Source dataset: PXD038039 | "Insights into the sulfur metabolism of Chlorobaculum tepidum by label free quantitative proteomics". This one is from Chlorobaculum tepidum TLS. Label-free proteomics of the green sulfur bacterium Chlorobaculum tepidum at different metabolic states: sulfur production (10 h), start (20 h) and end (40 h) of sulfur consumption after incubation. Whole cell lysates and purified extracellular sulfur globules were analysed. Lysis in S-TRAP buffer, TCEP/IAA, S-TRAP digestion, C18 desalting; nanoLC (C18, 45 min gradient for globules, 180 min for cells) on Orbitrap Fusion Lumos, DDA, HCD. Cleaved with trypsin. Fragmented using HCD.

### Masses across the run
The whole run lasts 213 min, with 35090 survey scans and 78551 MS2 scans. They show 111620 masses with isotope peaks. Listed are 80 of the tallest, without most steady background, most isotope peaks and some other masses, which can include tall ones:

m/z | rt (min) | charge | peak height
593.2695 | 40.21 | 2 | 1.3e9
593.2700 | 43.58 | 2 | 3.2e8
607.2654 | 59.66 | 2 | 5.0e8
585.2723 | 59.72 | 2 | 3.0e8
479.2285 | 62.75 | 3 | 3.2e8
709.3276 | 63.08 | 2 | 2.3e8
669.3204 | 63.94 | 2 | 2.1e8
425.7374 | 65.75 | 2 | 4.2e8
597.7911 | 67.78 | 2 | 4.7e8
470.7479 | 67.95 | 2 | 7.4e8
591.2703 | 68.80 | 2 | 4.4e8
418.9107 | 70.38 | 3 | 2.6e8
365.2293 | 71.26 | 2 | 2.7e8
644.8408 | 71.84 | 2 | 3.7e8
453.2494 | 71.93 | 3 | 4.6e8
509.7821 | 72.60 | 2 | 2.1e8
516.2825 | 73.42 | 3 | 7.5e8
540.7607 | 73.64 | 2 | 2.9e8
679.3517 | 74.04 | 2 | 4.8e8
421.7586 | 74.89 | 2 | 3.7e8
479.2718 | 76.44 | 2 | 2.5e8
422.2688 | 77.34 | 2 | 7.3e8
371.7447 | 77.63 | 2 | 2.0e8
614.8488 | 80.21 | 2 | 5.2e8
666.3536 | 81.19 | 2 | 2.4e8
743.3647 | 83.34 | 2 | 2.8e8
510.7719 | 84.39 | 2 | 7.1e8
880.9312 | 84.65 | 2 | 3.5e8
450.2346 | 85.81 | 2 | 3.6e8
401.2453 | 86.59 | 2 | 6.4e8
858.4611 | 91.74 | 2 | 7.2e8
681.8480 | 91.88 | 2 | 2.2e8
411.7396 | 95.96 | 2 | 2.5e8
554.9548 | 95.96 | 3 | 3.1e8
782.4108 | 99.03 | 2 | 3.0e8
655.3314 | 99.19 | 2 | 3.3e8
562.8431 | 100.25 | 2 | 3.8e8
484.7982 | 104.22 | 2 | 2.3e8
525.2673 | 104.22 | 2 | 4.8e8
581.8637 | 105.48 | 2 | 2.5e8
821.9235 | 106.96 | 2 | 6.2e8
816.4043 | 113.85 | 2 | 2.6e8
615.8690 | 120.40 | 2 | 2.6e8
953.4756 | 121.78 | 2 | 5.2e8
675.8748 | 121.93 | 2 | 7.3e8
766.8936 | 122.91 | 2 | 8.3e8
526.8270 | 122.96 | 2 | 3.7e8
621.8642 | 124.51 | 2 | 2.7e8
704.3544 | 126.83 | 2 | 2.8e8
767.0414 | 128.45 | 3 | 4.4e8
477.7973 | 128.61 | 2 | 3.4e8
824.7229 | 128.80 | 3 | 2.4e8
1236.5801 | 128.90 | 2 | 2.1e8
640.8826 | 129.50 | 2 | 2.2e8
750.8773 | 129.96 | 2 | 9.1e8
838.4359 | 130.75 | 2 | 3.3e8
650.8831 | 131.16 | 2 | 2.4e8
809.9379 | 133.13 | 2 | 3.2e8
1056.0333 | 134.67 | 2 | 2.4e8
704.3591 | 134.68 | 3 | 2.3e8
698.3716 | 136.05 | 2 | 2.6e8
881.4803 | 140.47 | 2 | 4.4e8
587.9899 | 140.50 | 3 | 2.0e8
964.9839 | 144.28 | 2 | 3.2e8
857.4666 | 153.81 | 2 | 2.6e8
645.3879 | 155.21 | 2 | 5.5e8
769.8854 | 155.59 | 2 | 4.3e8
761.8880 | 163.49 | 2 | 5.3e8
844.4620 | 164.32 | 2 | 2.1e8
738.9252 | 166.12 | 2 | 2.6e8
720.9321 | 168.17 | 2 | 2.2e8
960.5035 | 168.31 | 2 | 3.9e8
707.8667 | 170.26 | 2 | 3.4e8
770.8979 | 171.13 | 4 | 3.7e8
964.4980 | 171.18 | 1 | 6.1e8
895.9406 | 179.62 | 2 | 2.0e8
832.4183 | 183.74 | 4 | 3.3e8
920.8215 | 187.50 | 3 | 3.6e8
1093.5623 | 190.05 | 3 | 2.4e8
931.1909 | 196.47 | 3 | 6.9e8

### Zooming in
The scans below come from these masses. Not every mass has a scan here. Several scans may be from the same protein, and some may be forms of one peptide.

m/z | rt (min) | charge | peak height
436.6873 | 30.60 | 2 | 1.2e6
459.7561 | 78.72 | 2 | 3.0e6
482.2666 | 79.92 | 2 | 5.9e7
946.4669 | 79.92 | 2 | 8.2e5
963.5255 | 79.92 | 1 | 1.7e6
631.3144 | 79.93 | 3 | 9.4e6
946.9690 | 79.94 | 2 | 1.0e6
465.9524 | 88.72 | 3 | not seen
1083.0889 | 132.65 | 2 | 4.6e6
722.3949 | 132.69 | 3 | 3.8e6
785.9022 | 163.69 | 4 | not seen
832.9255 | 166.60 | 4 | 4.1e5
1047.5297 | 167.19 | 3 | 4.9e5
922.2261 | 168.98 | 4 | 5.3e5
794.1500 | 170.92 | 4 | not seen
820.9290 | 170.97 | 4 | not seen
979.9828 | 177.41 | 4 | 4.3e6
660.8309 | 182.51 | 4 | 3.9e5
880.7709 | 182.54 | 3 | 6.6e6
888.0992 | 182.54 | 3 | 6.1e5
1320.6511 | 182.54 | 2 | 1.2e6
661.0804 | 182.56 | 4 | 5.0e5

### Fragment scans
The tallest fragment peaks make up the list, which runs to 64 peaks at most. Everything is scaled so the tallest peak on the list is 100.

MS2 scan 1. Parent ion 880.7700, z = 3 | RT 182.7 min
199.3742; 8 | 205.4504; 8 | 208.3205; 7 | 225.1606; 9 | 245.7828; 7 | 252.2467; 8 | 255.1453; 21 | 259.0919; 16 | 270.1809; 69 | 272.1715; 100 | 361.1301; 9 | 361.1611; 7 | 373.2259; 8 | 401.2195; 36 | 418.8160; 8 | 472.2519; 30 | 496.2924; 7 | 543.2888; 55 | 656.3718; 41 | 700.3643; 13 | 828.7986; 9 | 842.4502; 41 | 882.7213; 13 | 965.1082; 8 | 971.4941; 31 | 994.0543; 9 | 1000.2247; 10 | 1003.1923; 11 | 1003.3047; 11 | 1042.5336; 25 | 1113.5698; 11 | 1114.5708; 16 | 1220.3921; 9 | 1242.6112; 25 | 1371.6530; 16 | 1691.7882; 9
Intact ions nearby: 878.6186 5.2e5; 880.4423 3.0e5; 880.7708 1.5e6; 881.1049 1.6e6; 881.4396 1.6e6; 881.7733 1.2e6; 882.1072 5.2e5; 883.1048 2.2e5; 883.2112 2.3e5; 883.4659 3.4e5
Best hit: AVVMIGEVGGNLEEEAAEWLAAEPR
Probability correct: 0.99
Ion assignments: 255.1453 y2-NH3+, 259.0919 int EE, 270.1809 b3+, 272.1715 y2+, 373.2259 a4+, 401.2195 b4+, 472.2519 y4+, 496.2924 b5-H2O+, 543.2888 y5+, 656.3718 y6+, 700.3643 b7+, 842.4502 y7+, 971.4941 y8+, 1042.5336 y9+, 1113.5698 y10+, 1242.6112 y11+, 1371.6530 y12+

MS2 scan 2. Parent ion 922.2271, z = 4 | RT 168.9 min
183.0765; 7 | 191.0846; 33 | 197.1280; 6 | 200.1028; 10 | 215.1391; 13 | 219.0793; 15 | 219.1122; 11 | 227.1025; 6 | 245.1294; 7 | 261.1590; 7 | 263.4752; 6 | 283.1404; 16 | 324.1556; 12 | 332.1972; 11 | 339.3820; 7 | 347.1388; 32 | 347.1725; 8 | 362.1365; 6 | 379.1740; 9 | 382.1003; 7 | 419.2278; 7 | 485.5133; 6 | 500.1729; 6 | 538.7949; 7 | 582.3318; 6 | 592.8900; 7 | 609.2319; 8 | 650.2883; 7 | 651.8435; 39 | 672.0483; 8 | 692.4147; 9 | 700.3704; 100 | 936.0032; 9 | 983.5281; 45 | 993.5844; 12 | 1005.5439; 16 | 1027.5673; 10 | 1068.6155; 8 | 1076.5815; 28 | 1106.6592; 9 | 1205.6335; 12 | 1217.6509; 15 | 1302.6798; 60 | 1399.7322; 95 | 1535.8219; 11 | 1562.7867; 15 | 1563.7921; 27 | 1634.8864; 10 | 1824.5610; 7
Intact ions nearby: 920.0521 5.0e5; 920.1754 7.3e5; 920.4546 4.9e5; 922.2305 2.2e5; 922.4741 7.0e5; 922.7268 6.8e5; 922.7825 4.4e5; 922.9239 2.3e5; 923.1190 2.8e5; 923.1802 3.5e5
Best hit: M(ox)AQFDYLINRPLTVQAFVYPPEAGQQKEIFR
Probability correct: 0.90
Ion assignments: 191.0846 a2+, 197.1280 int LT-H2O, 200.1028 int AQ, 215.1391 int LT, 219.0793 b2+, 219.1122 int AF, 227.1025 int PE, 261.1590 int IF, 283.1404 b3-CH4SO+, 324.1556 int PPE, 347.1388 b3+, 347.1725 int AQF, 538.7949 y9++, 609.2319 b5+, 651.8435 y11++, 692.4147 y5+, 700.3704 y12++, 1005.5439 y8+, 1076.5815 y9+, 1205.6335 y10+, 1302.6798 y11+, 1399.7322 y12+, 1562.7867 y13+, 1563.7921 y13+ 13C

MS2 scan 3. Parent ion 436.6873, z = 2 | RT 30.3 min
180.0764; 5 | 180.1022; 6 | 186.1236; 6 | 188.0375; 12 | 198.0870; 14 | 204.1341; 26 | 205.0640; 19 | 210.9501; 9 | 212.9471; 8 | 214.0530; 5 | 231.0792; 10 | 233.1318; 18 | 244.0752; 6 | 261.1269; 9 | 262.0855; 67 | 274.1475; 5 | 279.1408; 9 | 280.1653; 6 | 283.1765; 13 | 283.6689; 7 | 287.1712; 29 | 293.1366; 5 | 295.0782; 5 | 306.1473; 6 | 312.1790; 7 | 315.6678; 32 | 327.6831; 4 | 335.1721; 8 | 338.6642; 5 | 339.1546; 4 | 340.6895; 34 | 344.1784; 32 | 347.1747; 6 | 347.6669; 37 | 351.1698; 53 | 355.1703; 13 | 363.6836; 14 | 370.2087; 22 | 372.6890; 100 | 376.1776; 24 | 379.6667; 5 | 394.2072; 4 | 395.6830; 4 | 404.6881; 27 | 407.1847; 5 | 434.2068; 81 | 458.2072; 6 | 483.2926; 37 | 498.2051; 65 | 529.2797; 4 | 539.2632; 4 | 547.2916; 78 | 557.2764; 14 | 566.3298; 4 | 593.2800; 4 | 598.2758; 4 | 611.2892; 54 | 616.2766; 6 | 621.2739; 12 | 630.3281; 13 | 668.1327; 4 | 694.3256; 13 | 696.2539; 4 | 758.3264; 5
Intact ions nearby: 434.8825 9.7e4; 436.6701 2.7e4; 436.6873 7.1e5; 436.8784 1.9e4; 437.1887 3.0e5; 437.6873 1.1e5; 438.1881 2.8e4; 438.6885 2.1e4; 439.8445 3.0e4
Best hit: no confident match

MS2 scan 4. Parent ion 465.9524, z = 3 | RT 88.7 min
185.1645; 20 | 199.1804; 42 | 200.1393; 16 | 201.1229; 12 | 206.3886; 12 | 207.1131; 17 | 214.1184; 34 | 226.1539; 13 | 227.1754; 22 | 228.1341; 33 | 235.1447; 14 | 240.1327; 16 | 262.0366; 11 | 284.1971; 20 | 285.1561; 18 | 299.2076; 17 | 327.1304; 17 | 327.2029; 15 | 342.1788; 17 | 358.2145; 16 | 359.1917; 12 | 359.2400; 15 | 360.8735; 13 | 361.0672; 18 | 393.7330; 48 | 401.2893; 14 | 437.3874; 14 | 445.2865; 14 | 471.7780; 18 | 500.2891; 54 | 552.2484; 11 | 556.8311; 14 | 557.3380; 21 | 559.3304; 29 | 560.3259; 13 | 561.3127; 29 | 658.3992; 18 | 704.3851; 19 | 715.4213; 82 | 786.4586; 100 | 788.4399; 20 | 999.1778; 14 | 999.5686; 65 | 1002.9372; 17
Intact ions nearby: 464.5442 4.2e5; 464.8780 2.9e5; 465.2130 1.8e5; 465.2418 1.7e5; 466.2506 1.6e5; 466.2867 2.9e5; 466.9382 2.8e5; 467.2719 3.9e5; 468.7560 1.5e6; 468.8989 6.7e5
Best hit: AVIIGGVAGVNAAKR
Probability correct: 0.99
Ion assignments: 199.1804 int II-CO, 200.1393 int AK, 214.1184 int VN, 227.1754 int II, 228.1341 int IGG, 284.1971 b3+, 285.1561 int VNA, 327.2029 int IGGV, 342.1788 int AGVN, 358.2145 y7++, 393.7330 y8++, 445.2865 y4+, 471.7780 y10++, 500.2891 y11++, 556.8311 y12++, 559.3304 y5+, 658.3992 y6+, 715.4213 y7+, 786.4586 y8+, 999.5686 y11+

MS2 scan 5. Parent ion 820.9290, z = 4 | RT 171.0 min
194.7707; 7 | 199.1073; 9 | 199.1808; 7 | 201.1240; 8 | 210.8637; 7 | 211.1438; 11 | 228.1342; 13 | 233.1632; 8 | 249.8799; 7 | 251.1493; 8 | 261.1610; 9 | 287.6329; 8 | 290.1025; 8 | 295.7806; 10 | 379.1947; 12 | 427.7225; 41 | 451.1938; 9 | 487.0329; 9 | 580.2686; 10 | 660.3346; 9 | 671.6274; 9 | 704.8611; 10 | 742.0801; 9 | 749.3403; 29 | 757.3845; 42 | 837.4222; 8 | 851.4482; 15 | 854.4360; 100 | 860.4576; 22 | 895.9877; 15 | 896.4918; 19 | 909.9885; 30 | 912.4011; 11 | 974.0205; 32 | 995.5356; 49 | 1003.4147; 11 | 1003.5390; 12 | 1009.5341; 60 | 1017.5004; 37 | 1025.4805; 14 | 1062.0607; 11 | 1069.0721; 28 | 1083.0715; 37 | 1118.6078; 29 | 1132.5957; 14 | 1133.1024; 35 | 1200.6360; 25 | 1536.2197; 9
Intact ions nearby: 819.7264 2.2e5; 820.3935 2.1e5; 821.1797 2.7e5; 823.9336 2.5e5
Best hit: RMAQFDYLINRPLTVQAFVYPPEAGQQK
Probability correct: 0.90
Ion assignments: 201.1240 int TV, 211.1438 int PL, 228.1342 int IN, 379.1947 y7++, 427.7225 y8++, 580.2686 int PPEAGQ, 660.3346 y6+, 704.8611 b11++, 749.3403 b6+, 757.3845 y7+, 851.4482 b14-H2O++, 854.4360 y8+, 860.4576 b14++, 909.9885 b15++, 912.4011 b7+, 974.0205 b16++, 1009.5341 b17++, 1017.5004 y9+, 1025.4805 b8+, 1083.0715 b18++, 1132.5957 b19++, 1133.1024 b19++ 13C

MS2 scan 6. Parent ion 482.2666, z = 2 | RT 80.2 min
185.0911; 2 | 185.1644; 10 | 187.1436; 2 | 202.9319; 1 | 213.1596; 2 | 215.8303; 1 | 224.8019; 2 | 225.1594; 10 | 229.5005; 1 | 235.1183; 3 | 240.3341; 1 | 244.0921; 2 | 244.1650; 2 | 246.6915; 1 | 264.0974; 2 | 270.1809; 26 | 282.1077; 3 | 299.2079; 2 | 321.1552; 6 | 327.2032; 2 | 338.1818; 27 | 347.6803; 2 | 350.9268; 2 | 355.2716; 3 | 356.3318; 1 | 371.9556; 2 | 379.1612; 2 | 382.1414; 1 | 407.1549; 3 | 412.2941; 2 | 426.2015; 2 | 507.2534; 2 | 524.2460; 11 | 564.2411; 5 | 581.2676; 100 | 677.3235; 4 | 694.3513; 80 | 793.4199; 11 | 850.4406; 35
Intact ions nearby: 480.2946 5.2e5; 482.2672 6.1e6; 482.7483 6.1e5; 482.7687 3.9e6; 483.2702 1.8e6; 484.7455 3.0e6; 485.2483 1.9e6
Best hit: LGVIGGEYR
Probability correct: 0.99
Ion assignments: 185.1644 int VI-CO, 213.1596 int VI, 244.0921 int GGE, 270.1809 b3+, 321.1552 y2-NH3+, 327.2032 int GVIG, 338.1818 y2+, 347.6803 y6++, 407.1549 int GGEY, 524.2460 y4+, 564.2411 y5-NH3+, 581.2676 y5+, 677.3235 y6-NH3+, 694.3513 y6+, 793.4199 y7+, 850.4406 y8+

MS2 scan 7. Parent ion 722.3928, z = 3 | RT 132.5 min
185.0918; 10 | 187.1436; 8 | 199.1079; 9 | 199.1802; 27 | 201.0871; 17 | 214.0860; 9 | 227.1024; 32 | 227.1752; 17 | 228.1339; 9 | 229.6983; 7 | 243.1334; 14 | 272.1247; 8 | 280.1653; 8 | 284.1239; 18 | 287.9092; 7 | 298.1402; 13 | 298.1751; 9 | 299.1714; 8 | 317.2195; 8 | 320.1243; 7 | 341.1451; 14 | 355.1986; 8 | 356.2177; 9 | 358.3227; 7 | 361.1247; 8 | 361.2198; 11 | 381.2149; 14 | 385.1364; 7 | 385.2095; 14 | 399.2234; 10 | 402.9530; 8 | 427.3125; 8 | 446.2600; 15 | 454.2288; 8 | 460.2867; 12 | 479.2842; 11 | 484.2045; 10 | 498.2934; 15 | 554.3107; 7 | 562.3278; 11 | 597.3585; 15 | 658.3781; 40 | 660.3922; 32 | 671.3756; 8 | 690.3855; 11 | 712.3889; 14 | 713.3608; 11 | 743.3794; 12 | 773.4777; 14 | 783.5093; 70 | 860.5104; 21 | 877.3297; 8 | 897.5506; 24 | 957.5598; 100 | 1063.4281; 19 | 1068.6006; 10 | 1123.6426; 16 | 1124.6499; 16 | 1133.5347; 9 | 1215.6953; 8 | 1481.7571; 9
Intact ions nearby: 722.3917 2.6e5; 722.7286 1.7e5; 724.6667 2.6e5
Best hit: LLEAAVGPEAEQPSITIEAVK
Probability correct: 0.99
Ion assignments: 199.1802 a2+, 227.1752 b2+, 228.1339 int AVG, 272.1247 int EAA, 280.1653 int PSI-H2O, 284.1239 int GPE, 298.1402 int PEA, 298.1751 int PSI, 299.1714 int AAVG, 317.2195 y3+, 356.2177 b3+, 385.2095 int LEAA, 399.2234 int PSIT, 446.2600 y4+, 479.2842 y9++, 498.2934 b5+, 597.3585 b6+, 660.3922 y6+, 773.4777 y7+, 860.5104 y8+, 957.5598 y9+, 1068.6006 y10-NH3+

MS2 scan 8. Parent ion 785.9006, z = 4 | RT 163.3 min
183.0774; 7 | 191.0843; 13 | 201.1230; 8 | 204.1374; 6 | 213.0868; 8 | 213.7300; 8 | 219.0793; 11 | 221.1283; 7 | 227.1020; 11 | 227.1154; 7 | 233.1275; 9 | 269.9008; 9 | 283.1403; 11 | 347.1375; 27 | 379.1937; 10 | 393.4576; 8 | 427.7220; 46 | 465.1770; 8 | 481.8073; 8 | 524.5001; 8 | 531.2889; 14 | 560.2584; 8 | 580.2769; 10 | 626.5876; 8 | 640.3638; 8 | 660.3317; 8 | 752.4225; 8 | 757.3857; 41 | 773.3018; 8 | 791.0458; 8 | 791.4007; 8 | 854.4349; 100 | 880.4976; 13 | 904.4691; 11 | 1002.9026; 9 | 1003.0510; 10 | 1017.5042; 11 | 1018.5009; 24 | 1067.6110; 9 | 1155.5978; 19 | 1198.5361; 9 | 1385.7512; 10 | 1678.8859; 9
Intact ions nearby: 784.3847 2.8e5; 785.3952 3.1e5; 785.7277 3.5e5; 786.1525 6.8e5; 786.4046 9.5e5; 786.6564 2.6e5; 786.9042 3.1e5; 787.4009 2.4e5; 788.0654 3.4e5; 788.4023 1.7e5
Compared with scan 2, this peptide measures about 545.31 Da lighter. The peaks in common include that scan's b2+ and b3+. Shifted by that mass, divided by the ion's charge: scan 2's y9+ to 531.2889 (y5+ here), y10+ to 660.3317 (y6+ here), y11+ to 757.3857 (y7+ here), y11++ to 379.1937 (y7++ here), y12+ to 854.4349 (y8+ here).
Best hit: M(ox)AQFDYLINRPLTVQAFVYPPEAGQQK
Probability correct: 0.90
Ion assignments: 191.0843 a2+, 201.1230 int TV, 219.0793 b2+, 227.1020 int PE, 283.1403 b3-CH4SO+, 347.1375 b3+, 379.1937 y7++, 427.7220 y8++, 531.2889 y5+, 580.2769 int PPEAGQ, 660.3317 y6+, 757.3857 y7+, 854.4349 y8+, 1017.5042 y9+, 1678.8859 b14+

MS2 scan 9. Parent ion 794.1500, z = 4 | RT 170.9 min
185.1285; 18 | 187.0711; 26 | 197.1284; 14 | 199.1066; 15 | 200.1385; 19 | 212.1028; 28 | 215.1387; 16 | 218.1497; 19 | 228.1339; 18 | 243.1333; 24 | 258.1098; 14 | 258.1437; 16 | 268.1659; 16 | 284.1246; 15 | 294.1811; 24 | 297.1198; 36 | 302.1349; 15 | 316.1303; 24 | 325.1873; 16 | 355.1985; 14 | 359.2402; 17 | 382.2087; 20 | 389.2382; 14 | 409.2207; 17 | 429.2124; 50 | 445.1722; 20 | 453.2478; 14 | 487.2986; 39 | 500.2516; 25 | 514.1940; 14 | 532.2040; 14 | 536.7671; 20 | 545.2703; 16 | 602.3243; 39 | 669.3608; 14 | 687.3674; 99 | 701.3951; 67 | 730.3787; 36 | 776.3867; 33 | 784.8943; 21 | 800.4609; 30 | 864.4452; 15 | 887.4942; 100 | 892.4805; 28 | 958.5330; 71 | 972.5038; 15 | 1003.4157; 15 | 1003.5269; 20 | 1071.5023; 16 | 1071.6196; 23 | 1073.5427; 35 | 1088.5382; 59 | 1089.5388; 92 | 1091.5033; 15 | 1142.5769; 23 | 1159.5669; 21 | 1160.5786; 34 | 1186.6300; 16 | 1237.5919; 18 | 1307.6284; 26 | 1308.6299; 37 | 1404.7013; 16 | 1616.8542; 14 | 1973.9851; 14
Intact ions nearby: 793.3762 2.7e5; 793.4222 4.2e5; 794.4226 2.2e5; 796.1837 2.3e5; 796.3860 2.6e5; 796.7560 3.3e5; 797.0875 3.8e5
Best hit: ATEAAMEALESPNIQLVSMITEGVPEKDAK with an M+1 precursor
Probability correct: 0.90
Ion assignments: 200.1385 y2-H2O+, 218.1497 y2+, 284.1246 b3-H2O+, 302.1349 b3+, 669.3608 y6-H2O+, 687.3674 y6+, 864.4452 y16-NH3++, 972.5038 y9+, 1073.5427 y10+, 1186.6300 y11+, 1404.7013 y13+, 1616.8542 y15+

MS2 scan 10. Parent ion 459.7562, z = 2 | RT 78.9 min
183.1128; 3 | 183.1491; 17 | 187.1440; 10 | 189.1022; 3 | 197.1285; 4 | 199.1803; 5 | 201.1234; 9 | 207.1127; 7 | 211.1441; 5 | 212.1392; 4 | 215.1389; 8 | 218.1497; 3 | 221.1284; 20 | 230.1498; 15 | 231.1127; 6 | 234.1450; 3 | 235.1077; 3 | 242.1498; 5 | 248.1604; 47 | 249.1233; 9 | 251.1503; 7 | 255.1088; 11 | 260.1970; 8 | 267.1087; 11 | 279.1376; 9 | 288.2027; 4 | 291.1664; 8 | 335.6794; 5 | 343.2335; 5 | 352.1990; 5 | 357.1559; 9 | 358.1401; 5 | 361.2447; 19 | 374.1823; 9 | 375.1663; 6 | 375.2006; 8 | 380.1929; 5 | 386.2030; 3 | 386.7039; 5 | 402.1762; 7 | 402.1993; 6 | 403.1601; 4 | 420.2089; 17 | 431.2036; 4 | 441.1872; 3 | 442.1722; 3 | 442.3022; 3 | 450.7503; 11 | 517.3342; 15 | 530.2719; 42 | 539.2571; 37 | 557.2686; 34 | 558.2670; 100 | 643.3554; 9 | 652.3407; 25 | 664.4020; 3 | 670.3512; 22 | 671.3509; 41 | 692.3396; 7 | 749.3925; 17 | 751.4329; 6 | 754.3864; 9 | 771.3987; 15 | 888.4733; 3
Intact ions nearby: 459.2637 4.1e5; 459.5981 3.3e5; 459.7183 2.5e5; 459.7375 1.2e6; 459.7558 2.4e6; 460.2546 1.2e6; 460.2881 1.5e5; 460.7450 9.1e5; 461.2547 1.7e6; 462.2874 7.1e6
Best hit: QGS(-h2o)FGVLTK
Probability correct: 0.45
Could also be: other, probability 0.55
Ion assignments: 230.1498 y2-H2O+, 248.1604 y2+, 255.1088 b3+, 343.2335 y3-H2O+, 361.2447 y3+, 374.1823 a4+, 402.1762 b4+, 441.1872 b5-H2O+, 442.1722 b5-NH3+, 442.3022 y4-H2O+, 450.7503 parent-H2O++, 517.3342 y5+, 530.2719 a6+, 558.2670 b6+, 643.3554 a7+, 664.4020 y6+, 671.3509 b7+, 754.3864 b8-H2O+

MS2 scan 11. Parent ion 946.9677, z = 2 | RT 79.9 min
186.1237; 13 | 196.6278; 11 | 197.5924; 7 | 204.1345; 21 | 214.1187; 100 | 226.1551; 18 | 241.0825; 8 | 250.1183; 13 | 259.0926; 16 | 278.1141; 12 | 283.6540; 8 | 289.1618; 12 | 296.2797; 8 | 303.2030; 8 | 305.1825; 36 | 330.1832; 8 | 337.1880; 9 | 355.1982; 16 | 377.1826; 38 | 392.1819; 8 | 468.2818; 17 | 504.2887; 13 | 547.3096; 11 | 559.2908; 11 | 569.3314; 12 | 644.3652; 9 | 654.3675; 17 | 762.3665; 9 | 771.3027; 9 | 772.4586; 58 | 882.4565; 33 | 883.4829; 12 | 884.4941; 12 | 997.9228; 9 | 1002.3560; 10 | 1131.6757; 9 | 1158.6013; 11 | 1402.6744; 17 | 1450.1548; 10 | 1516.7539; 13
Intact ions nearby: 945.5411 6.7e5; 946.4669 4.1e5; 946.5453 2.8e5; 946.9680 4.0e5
Best hit: VNYLDEEEQPKEITGK with an M+1 precursor
Probability correct: 0.99
Ion assignments: 186.1237 a2+, 204.1345 y2+, 214.1187 b2+, 226.1551 int PK, 241.0825 int EE-H2O, 250.1183 int NY-CO, 259.0926 int EE, 278.1141 int NY, 305.1825 y3+, 337.1880 int PKE-H2O, 355.1982 int PKE, 377.1826 b3+, 392.1819 int YLD, 468.2818 int PKEI, 547.3096 y5+, 569.3314 int PKEIT, 772.4586 y7+, 883.4829 y8-NH3+, 884.4941 y8-NH3+ 13C, 1158.6013 y10+, 1402.6744 y12+

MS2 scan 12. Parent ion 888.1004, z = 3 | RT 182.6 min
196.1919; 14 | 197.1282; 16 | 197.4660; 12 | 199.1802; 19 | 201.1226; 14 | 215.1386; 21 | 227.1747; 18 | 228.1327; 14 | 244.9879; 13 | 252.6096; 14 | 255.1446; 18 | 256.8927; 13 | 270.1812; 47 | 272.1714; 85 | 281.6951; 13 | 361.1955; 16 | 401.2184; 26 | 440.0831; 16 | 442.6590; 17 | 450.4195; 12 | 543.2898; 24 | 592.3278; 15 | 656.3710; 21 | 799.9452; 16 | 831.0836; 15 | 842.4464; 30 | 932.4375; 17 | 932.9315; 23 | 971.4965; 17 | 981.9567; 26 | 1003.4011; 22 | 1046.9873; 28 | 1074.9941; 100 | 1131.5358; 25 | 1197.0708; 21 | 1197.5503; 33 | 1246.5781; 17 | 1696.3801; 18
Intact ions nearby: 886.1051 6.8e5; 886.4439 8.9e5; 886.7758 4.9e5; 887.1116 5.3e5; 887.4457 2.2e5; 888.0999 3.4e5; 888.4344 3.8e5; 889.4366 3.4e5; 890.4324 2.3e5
Best hit: AVVMIGEVGGNLEEEAAEWLAAEPR, carrying a sodium ion in place of a proton (+21.982 Da) at an undetermined site
Probability correct: 0.40
Could also be: other, probability 0.60
Ion assignments: 228.1327 int NL, 255.1446 y2-NH3+, 270.1812 b3+, 272.1714 y2+, 401.2184 b4+, 543.2898 y5+, 656.3710 y6+, 842.4464 y7+, 932.4375 y17++, 932.9315 y17++ 13C, 971.4965 y8+, 981.9567 y18++, 1074.9941 y20++, 1131.5358 y21++, 1197.0708 y22++, 1246.5781 y23++

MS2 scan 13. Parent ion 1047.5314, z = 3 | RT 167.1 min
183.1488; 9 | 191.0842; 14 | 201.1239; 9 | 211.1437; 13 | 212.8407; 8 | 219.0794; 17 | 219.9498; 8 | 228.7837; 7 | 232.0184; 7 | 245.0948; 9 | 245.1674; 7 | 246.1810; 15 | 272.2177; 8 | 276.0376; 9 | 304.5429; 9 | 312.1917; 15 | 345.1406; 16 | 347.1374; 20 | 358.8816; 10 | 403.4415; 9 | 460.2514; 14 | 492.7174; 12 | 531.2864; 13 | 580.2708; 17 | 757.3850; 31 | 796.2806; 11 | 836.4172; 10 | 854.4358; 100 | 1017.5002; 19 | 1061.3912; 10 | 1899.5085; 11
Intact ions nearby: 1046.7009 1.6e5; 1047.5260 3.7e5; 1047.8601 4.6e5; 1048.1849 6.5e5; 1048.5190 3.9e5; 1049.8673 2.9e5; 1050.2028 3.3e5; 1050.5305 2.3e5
The same neutral mass as scan 8, at another charge, but 4 min later. Recurring here: scan 8's b2+, b3+, y5+, y7+, y8+ and y9+.
Best hit: M(ox)AQFDYLINRPLTVQAFVYPPEAGQQK
Probability correct: 0.90
Ion assignments: 183.1488 int PL-CO, 191.0842 a2+, 201.1239 int TV, 211.1437 int PL, 219.0794 b2+, 312.1917 int PLT, 347.1374 b3+, 460.2514 y4+, 531.2864 y5+, 580.2708 int PPEAGQ, 757.3850 y7+, 836.4172 y8-H2O+, 854.4358 y8+, 1017.5002 y9+

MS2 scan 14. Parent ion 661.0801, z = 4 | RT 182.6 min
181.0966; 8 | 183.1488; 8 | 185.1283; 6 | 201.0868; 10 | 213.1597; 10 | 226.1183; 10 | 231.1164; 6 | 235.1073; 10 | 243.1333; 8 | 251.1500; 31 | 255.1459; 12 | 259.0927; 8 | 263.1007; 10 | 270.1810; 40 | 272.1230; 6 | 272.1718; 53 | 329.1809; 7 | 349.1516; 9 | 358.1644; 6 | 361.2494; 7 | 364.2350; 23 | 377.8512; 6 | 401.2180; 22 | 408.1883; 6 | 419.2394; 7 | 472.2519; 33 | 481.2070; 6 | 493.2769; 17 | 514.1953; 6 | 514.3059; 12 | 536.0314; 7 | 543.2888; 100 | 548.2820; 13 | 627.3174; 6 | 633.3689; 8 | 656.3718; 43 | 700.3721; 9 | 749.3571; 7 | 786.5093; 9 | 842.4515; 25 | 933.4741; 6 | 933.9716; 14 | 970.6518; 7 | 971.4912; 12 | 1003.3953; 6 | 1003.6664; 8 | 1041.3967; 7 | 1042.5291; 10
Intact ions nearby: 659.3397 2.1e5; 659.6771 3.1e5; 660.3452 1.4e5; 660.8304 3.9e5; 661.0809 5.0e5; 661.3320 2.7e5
Best hit: AVVMIGEVGGNLEEEAAEWLAAEPR with an M+1 precursor
Probability correct: 0.90
Ion assignments: 185.1283 int LA, 201.0868 int EA, 231.1164 int VM, 243.1333 int LE, 255.1459 y2-NH3+, 259.0927 int EE, 270.1810 b3+, 272.1230 int EAA, 272.1718 y2+, 401.2180 b4+, 472.2519 y4+, 514.3059 b5+, 543.2888 y5+, 548.2820 y10-H2O++, 656.3718 y6+, 700.3721 b7+, 842.4515 y7+, 971.4912 y8+, 1042.5291 y9+

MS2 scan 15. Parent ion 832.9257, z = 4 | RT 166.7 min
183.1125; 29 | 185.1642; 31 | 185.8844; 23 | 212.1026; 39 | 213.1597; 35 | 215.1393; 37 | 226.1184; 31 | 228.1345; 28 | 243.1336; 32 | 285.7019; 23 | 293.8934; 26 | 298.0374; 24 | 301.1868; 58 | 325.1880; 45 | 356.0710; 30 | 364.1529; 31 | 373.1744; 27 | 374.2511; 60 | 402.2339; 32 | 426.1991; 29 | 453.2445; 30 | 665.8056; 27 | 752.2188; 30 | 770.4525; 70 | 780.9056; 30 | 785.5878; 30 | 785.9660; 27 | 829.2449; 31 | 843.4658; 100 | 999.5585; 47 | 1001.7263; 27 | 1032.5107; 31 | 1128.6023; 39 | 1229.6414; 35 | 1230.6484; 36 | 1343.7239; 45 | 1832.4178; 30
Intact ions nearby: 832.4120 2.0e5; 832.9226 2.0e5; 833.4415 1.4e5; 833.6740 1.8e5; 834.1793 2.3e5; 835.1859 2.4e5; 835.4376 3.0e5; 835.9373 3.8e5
Best hit: ATEAAMEALESPNIQLVSMITEGVPEKDAKR
Probability correct: 0.60
Could also be: other, probability 0.40
Ion assignments: 325.1880 int PNI, 373.1744 b4+, 374.2511 y3+, 426.1991 b5-H2O+, 453.2445 int PNIQ, 780.9056 y14++, 843.4658 y7+, 999.5585 y9+, 1128.6023 y10+, 1229.6414 y11+, 1230.6484 y11+ 13C

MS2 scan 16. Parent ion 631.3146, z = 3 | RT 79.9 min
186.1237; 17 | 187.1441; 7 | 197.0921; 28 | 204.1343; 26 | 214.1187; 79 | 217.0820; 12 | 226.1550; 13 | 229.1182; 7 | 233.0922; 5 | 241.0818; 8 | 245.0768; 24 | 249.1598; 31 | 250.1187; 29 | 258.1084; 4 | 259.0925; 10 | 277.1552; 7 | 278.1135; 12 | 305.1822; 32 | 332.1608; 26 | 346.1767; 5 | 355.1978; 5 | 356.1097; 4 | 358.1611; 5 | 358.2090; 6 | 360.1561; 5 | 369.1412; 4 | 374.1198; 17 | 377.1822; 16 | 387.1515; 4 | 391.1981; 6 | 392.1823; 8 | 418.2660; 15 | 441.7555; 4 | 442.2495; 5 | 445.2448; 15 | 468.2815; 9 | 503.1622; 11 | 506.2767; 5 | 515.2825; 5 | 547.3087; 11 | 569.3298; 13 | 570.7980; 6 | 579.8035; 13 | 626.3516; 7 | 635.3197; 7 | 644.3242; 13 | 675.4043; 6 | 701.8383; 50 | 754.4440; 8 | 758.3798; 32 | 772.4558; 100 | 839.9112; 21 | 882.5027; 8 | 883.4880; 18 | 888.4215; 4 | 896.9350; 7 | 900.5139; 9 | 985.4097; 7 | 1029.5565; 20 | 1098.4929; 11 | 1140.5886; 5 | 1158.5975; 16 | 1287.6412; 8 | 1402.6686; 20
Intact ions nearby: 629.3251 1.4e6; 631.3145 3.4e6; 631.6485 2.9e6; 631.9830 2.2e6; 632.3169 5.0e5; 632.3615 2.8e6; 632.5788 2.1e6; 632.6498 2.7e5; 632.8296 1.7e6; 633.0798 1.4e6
Best hit: VNYLDEEEQPKEITGK
Probability correct: 0.99
Ion assignments: 186.1237 a2+, 197.0921 b2-NH3+, 204.1343 y2+, 214.1187 b2+, 217.0820 int DE-CO, 226.1550 int PK, 229.1182 int LD, 241.0818 int EE-H2O, 245.0768 int DE, 249.1598 int YL-CO, 250.1187 int NY-CO, 258.1084 int EQ, 259.0925 int EE, 277.1552 int YL, 278.1135 int NY, 305.1822 y3+, 355.1978 int PKE, 356.1097 int DEE-H2O, 358.1611 int LDE, 360.1561 b3-NH3+, 369.1412 int EEQ-H2O, 374.1198 int DEE, 377.1822 b3+, 387.1515 int EEQ, 391.1981 int NYL, 392.1823 int YLD, 418.2660 y4+, 441.7555 y8-H2O++, 442.2495 y8-NH3++, 468.2815 int PKEI, 503.1622 int DEEE, 506.2767 y9-H2O++, 515.2825 y9++, 547.3087 y5+, 569.3298 int PKEIT, 570.7980 y10-H2O++, 579.8035 y10++, 626.3516 int PKEITG, 635.3197 y11-H2O++, 644.3242 y11++, 675.4043 y6+, 701.8383 y12++, 754.4440 y7-H2O+, 758.3798 y13++, 772.4558 y7+, 839.9112 y14++, 882.5027 y8-H2O+, 883.4880 y8-NH3+, 888.4215 y15-NH3++, 896.9350 y15++, 900.5139 y8+, 1029.5565 y9+, 1140.5886 y10-H2O+, 1158.5975 y10+, 1287.6412 y11+, 1402.6686 y12+

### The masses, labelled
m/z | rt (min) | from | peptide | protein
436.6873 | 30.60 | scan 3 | unassigned | -
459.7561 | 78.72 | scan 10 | QGS(-h2o)FGVLTK (only a guess) | Citrate lyase, subunit2 (Q8KDG2), if the peptide is right
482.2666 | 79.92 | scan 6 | LGVIGGEYR | Citrate lyase, subunit2 (Q8KDG2)
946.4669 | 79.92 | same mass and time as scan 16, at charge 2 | VNYLDEEEQPKEITGK | rimP
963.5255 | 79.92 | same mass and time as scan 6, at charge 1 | LGVIGGEYR | Citrate lyase, subunit2 (Q8KDG2)
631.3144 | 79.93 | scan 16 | VNYLDEEEQPKEITGK | rimP
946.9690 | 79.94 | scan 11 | VNYLDEEEQPKEITGK with an M+1 precursor | rimP
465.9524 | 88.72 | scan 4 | AVIIGGVAGVNAAKR | Citrate lyase, subunit2 (Q8KDG2)
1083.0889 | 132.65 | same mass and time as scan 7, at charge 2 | LLEAAVGPEAEQPSITIEAVK | rimP
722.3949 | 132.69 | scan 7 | LLEAAVGPEAEQPSITIEAVK | rimP
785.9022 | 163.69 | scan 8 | M(ox)AQFDYLINRPLTVQAFVYPPEAGQQK | Citrate lyase, subunit2 (Q8KDG2)
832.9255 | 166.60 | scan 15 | ATEAAMEALESPNIQLVSMITEGVPEKDAKR (uncertain) | Citrate lyase, subunit2 (Q8KDG2), if the peptide is right
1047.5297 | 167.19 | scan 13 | M(ox)AQFDYLINRPLTVQAFVYPPEAGQQK | Citrate lyase, subunit2 (Q8KDG2)
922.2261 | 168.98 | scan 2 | M(ox)AQFDYLINRPLTVQAFVYPPEAGQQKEIFR | Citrate lyase, subunit2 (Q8KDG2)
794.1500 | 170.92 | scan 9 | ATEAAMEALESPNIQLVSMITEGVPEKDAK with an M+1 precursor | Citrate lyase, subunit2 (Q8KDG2)
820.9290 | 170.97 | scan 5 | RMAQFDYLINRPLTVQAFVYPPEAGQQK | Citrate lyase, subunit2 (Q8KDG2)
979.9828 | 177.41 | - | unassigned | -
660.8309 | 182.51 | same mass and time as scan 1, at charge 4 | AVVMIGEVGGNLEEEAAEWLAAEPR | Citrate lyase, subunit2 (Q8KDG2)
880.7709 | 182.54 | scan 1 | AVVMIGEVGGNLEEEAAEWLAAEPR | Citrate lyase, subunit2 (Q8KDG2)
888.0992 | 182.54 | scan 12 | AVVMIGEVGGNLEEEAAEWLAAEPR with a sodium ion in place of a proton (+21.982 Da) (unlocalised) (only a guess) | Citrate lyase, subunit2 (Q8KDG2), if the peptide is right
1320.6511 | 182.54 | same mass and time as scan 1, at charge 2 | AVVMIGEVGGNLEEEAAEWLAAEPR | Citrate lyase, subunit2 (Q8KDG2)
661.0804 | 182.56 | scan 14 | AVVMIGEVGGNLEEEAAEWLAAEPR with an M+1 precursor | Citrate lyase, subunit2 (Q8KDG2)

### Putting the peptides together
- Scans 1, 2, 4, 5, 6, 8, 9, 13 and 14: 7 peptides of Citrate lyase, subunit2 (CT1088, Q8KDG2). These scans cover residues 11-56, 91-120, 149-157 and 225-249 of its 610 residues. Scans 10, 12 and 15 may belong here too.
- Scans 7, 11 and 16: 2 peptides of Ribosome maturation factor RimP (rimP, Q8KFT3). These scans cover residues 108-144 of its 173 residues.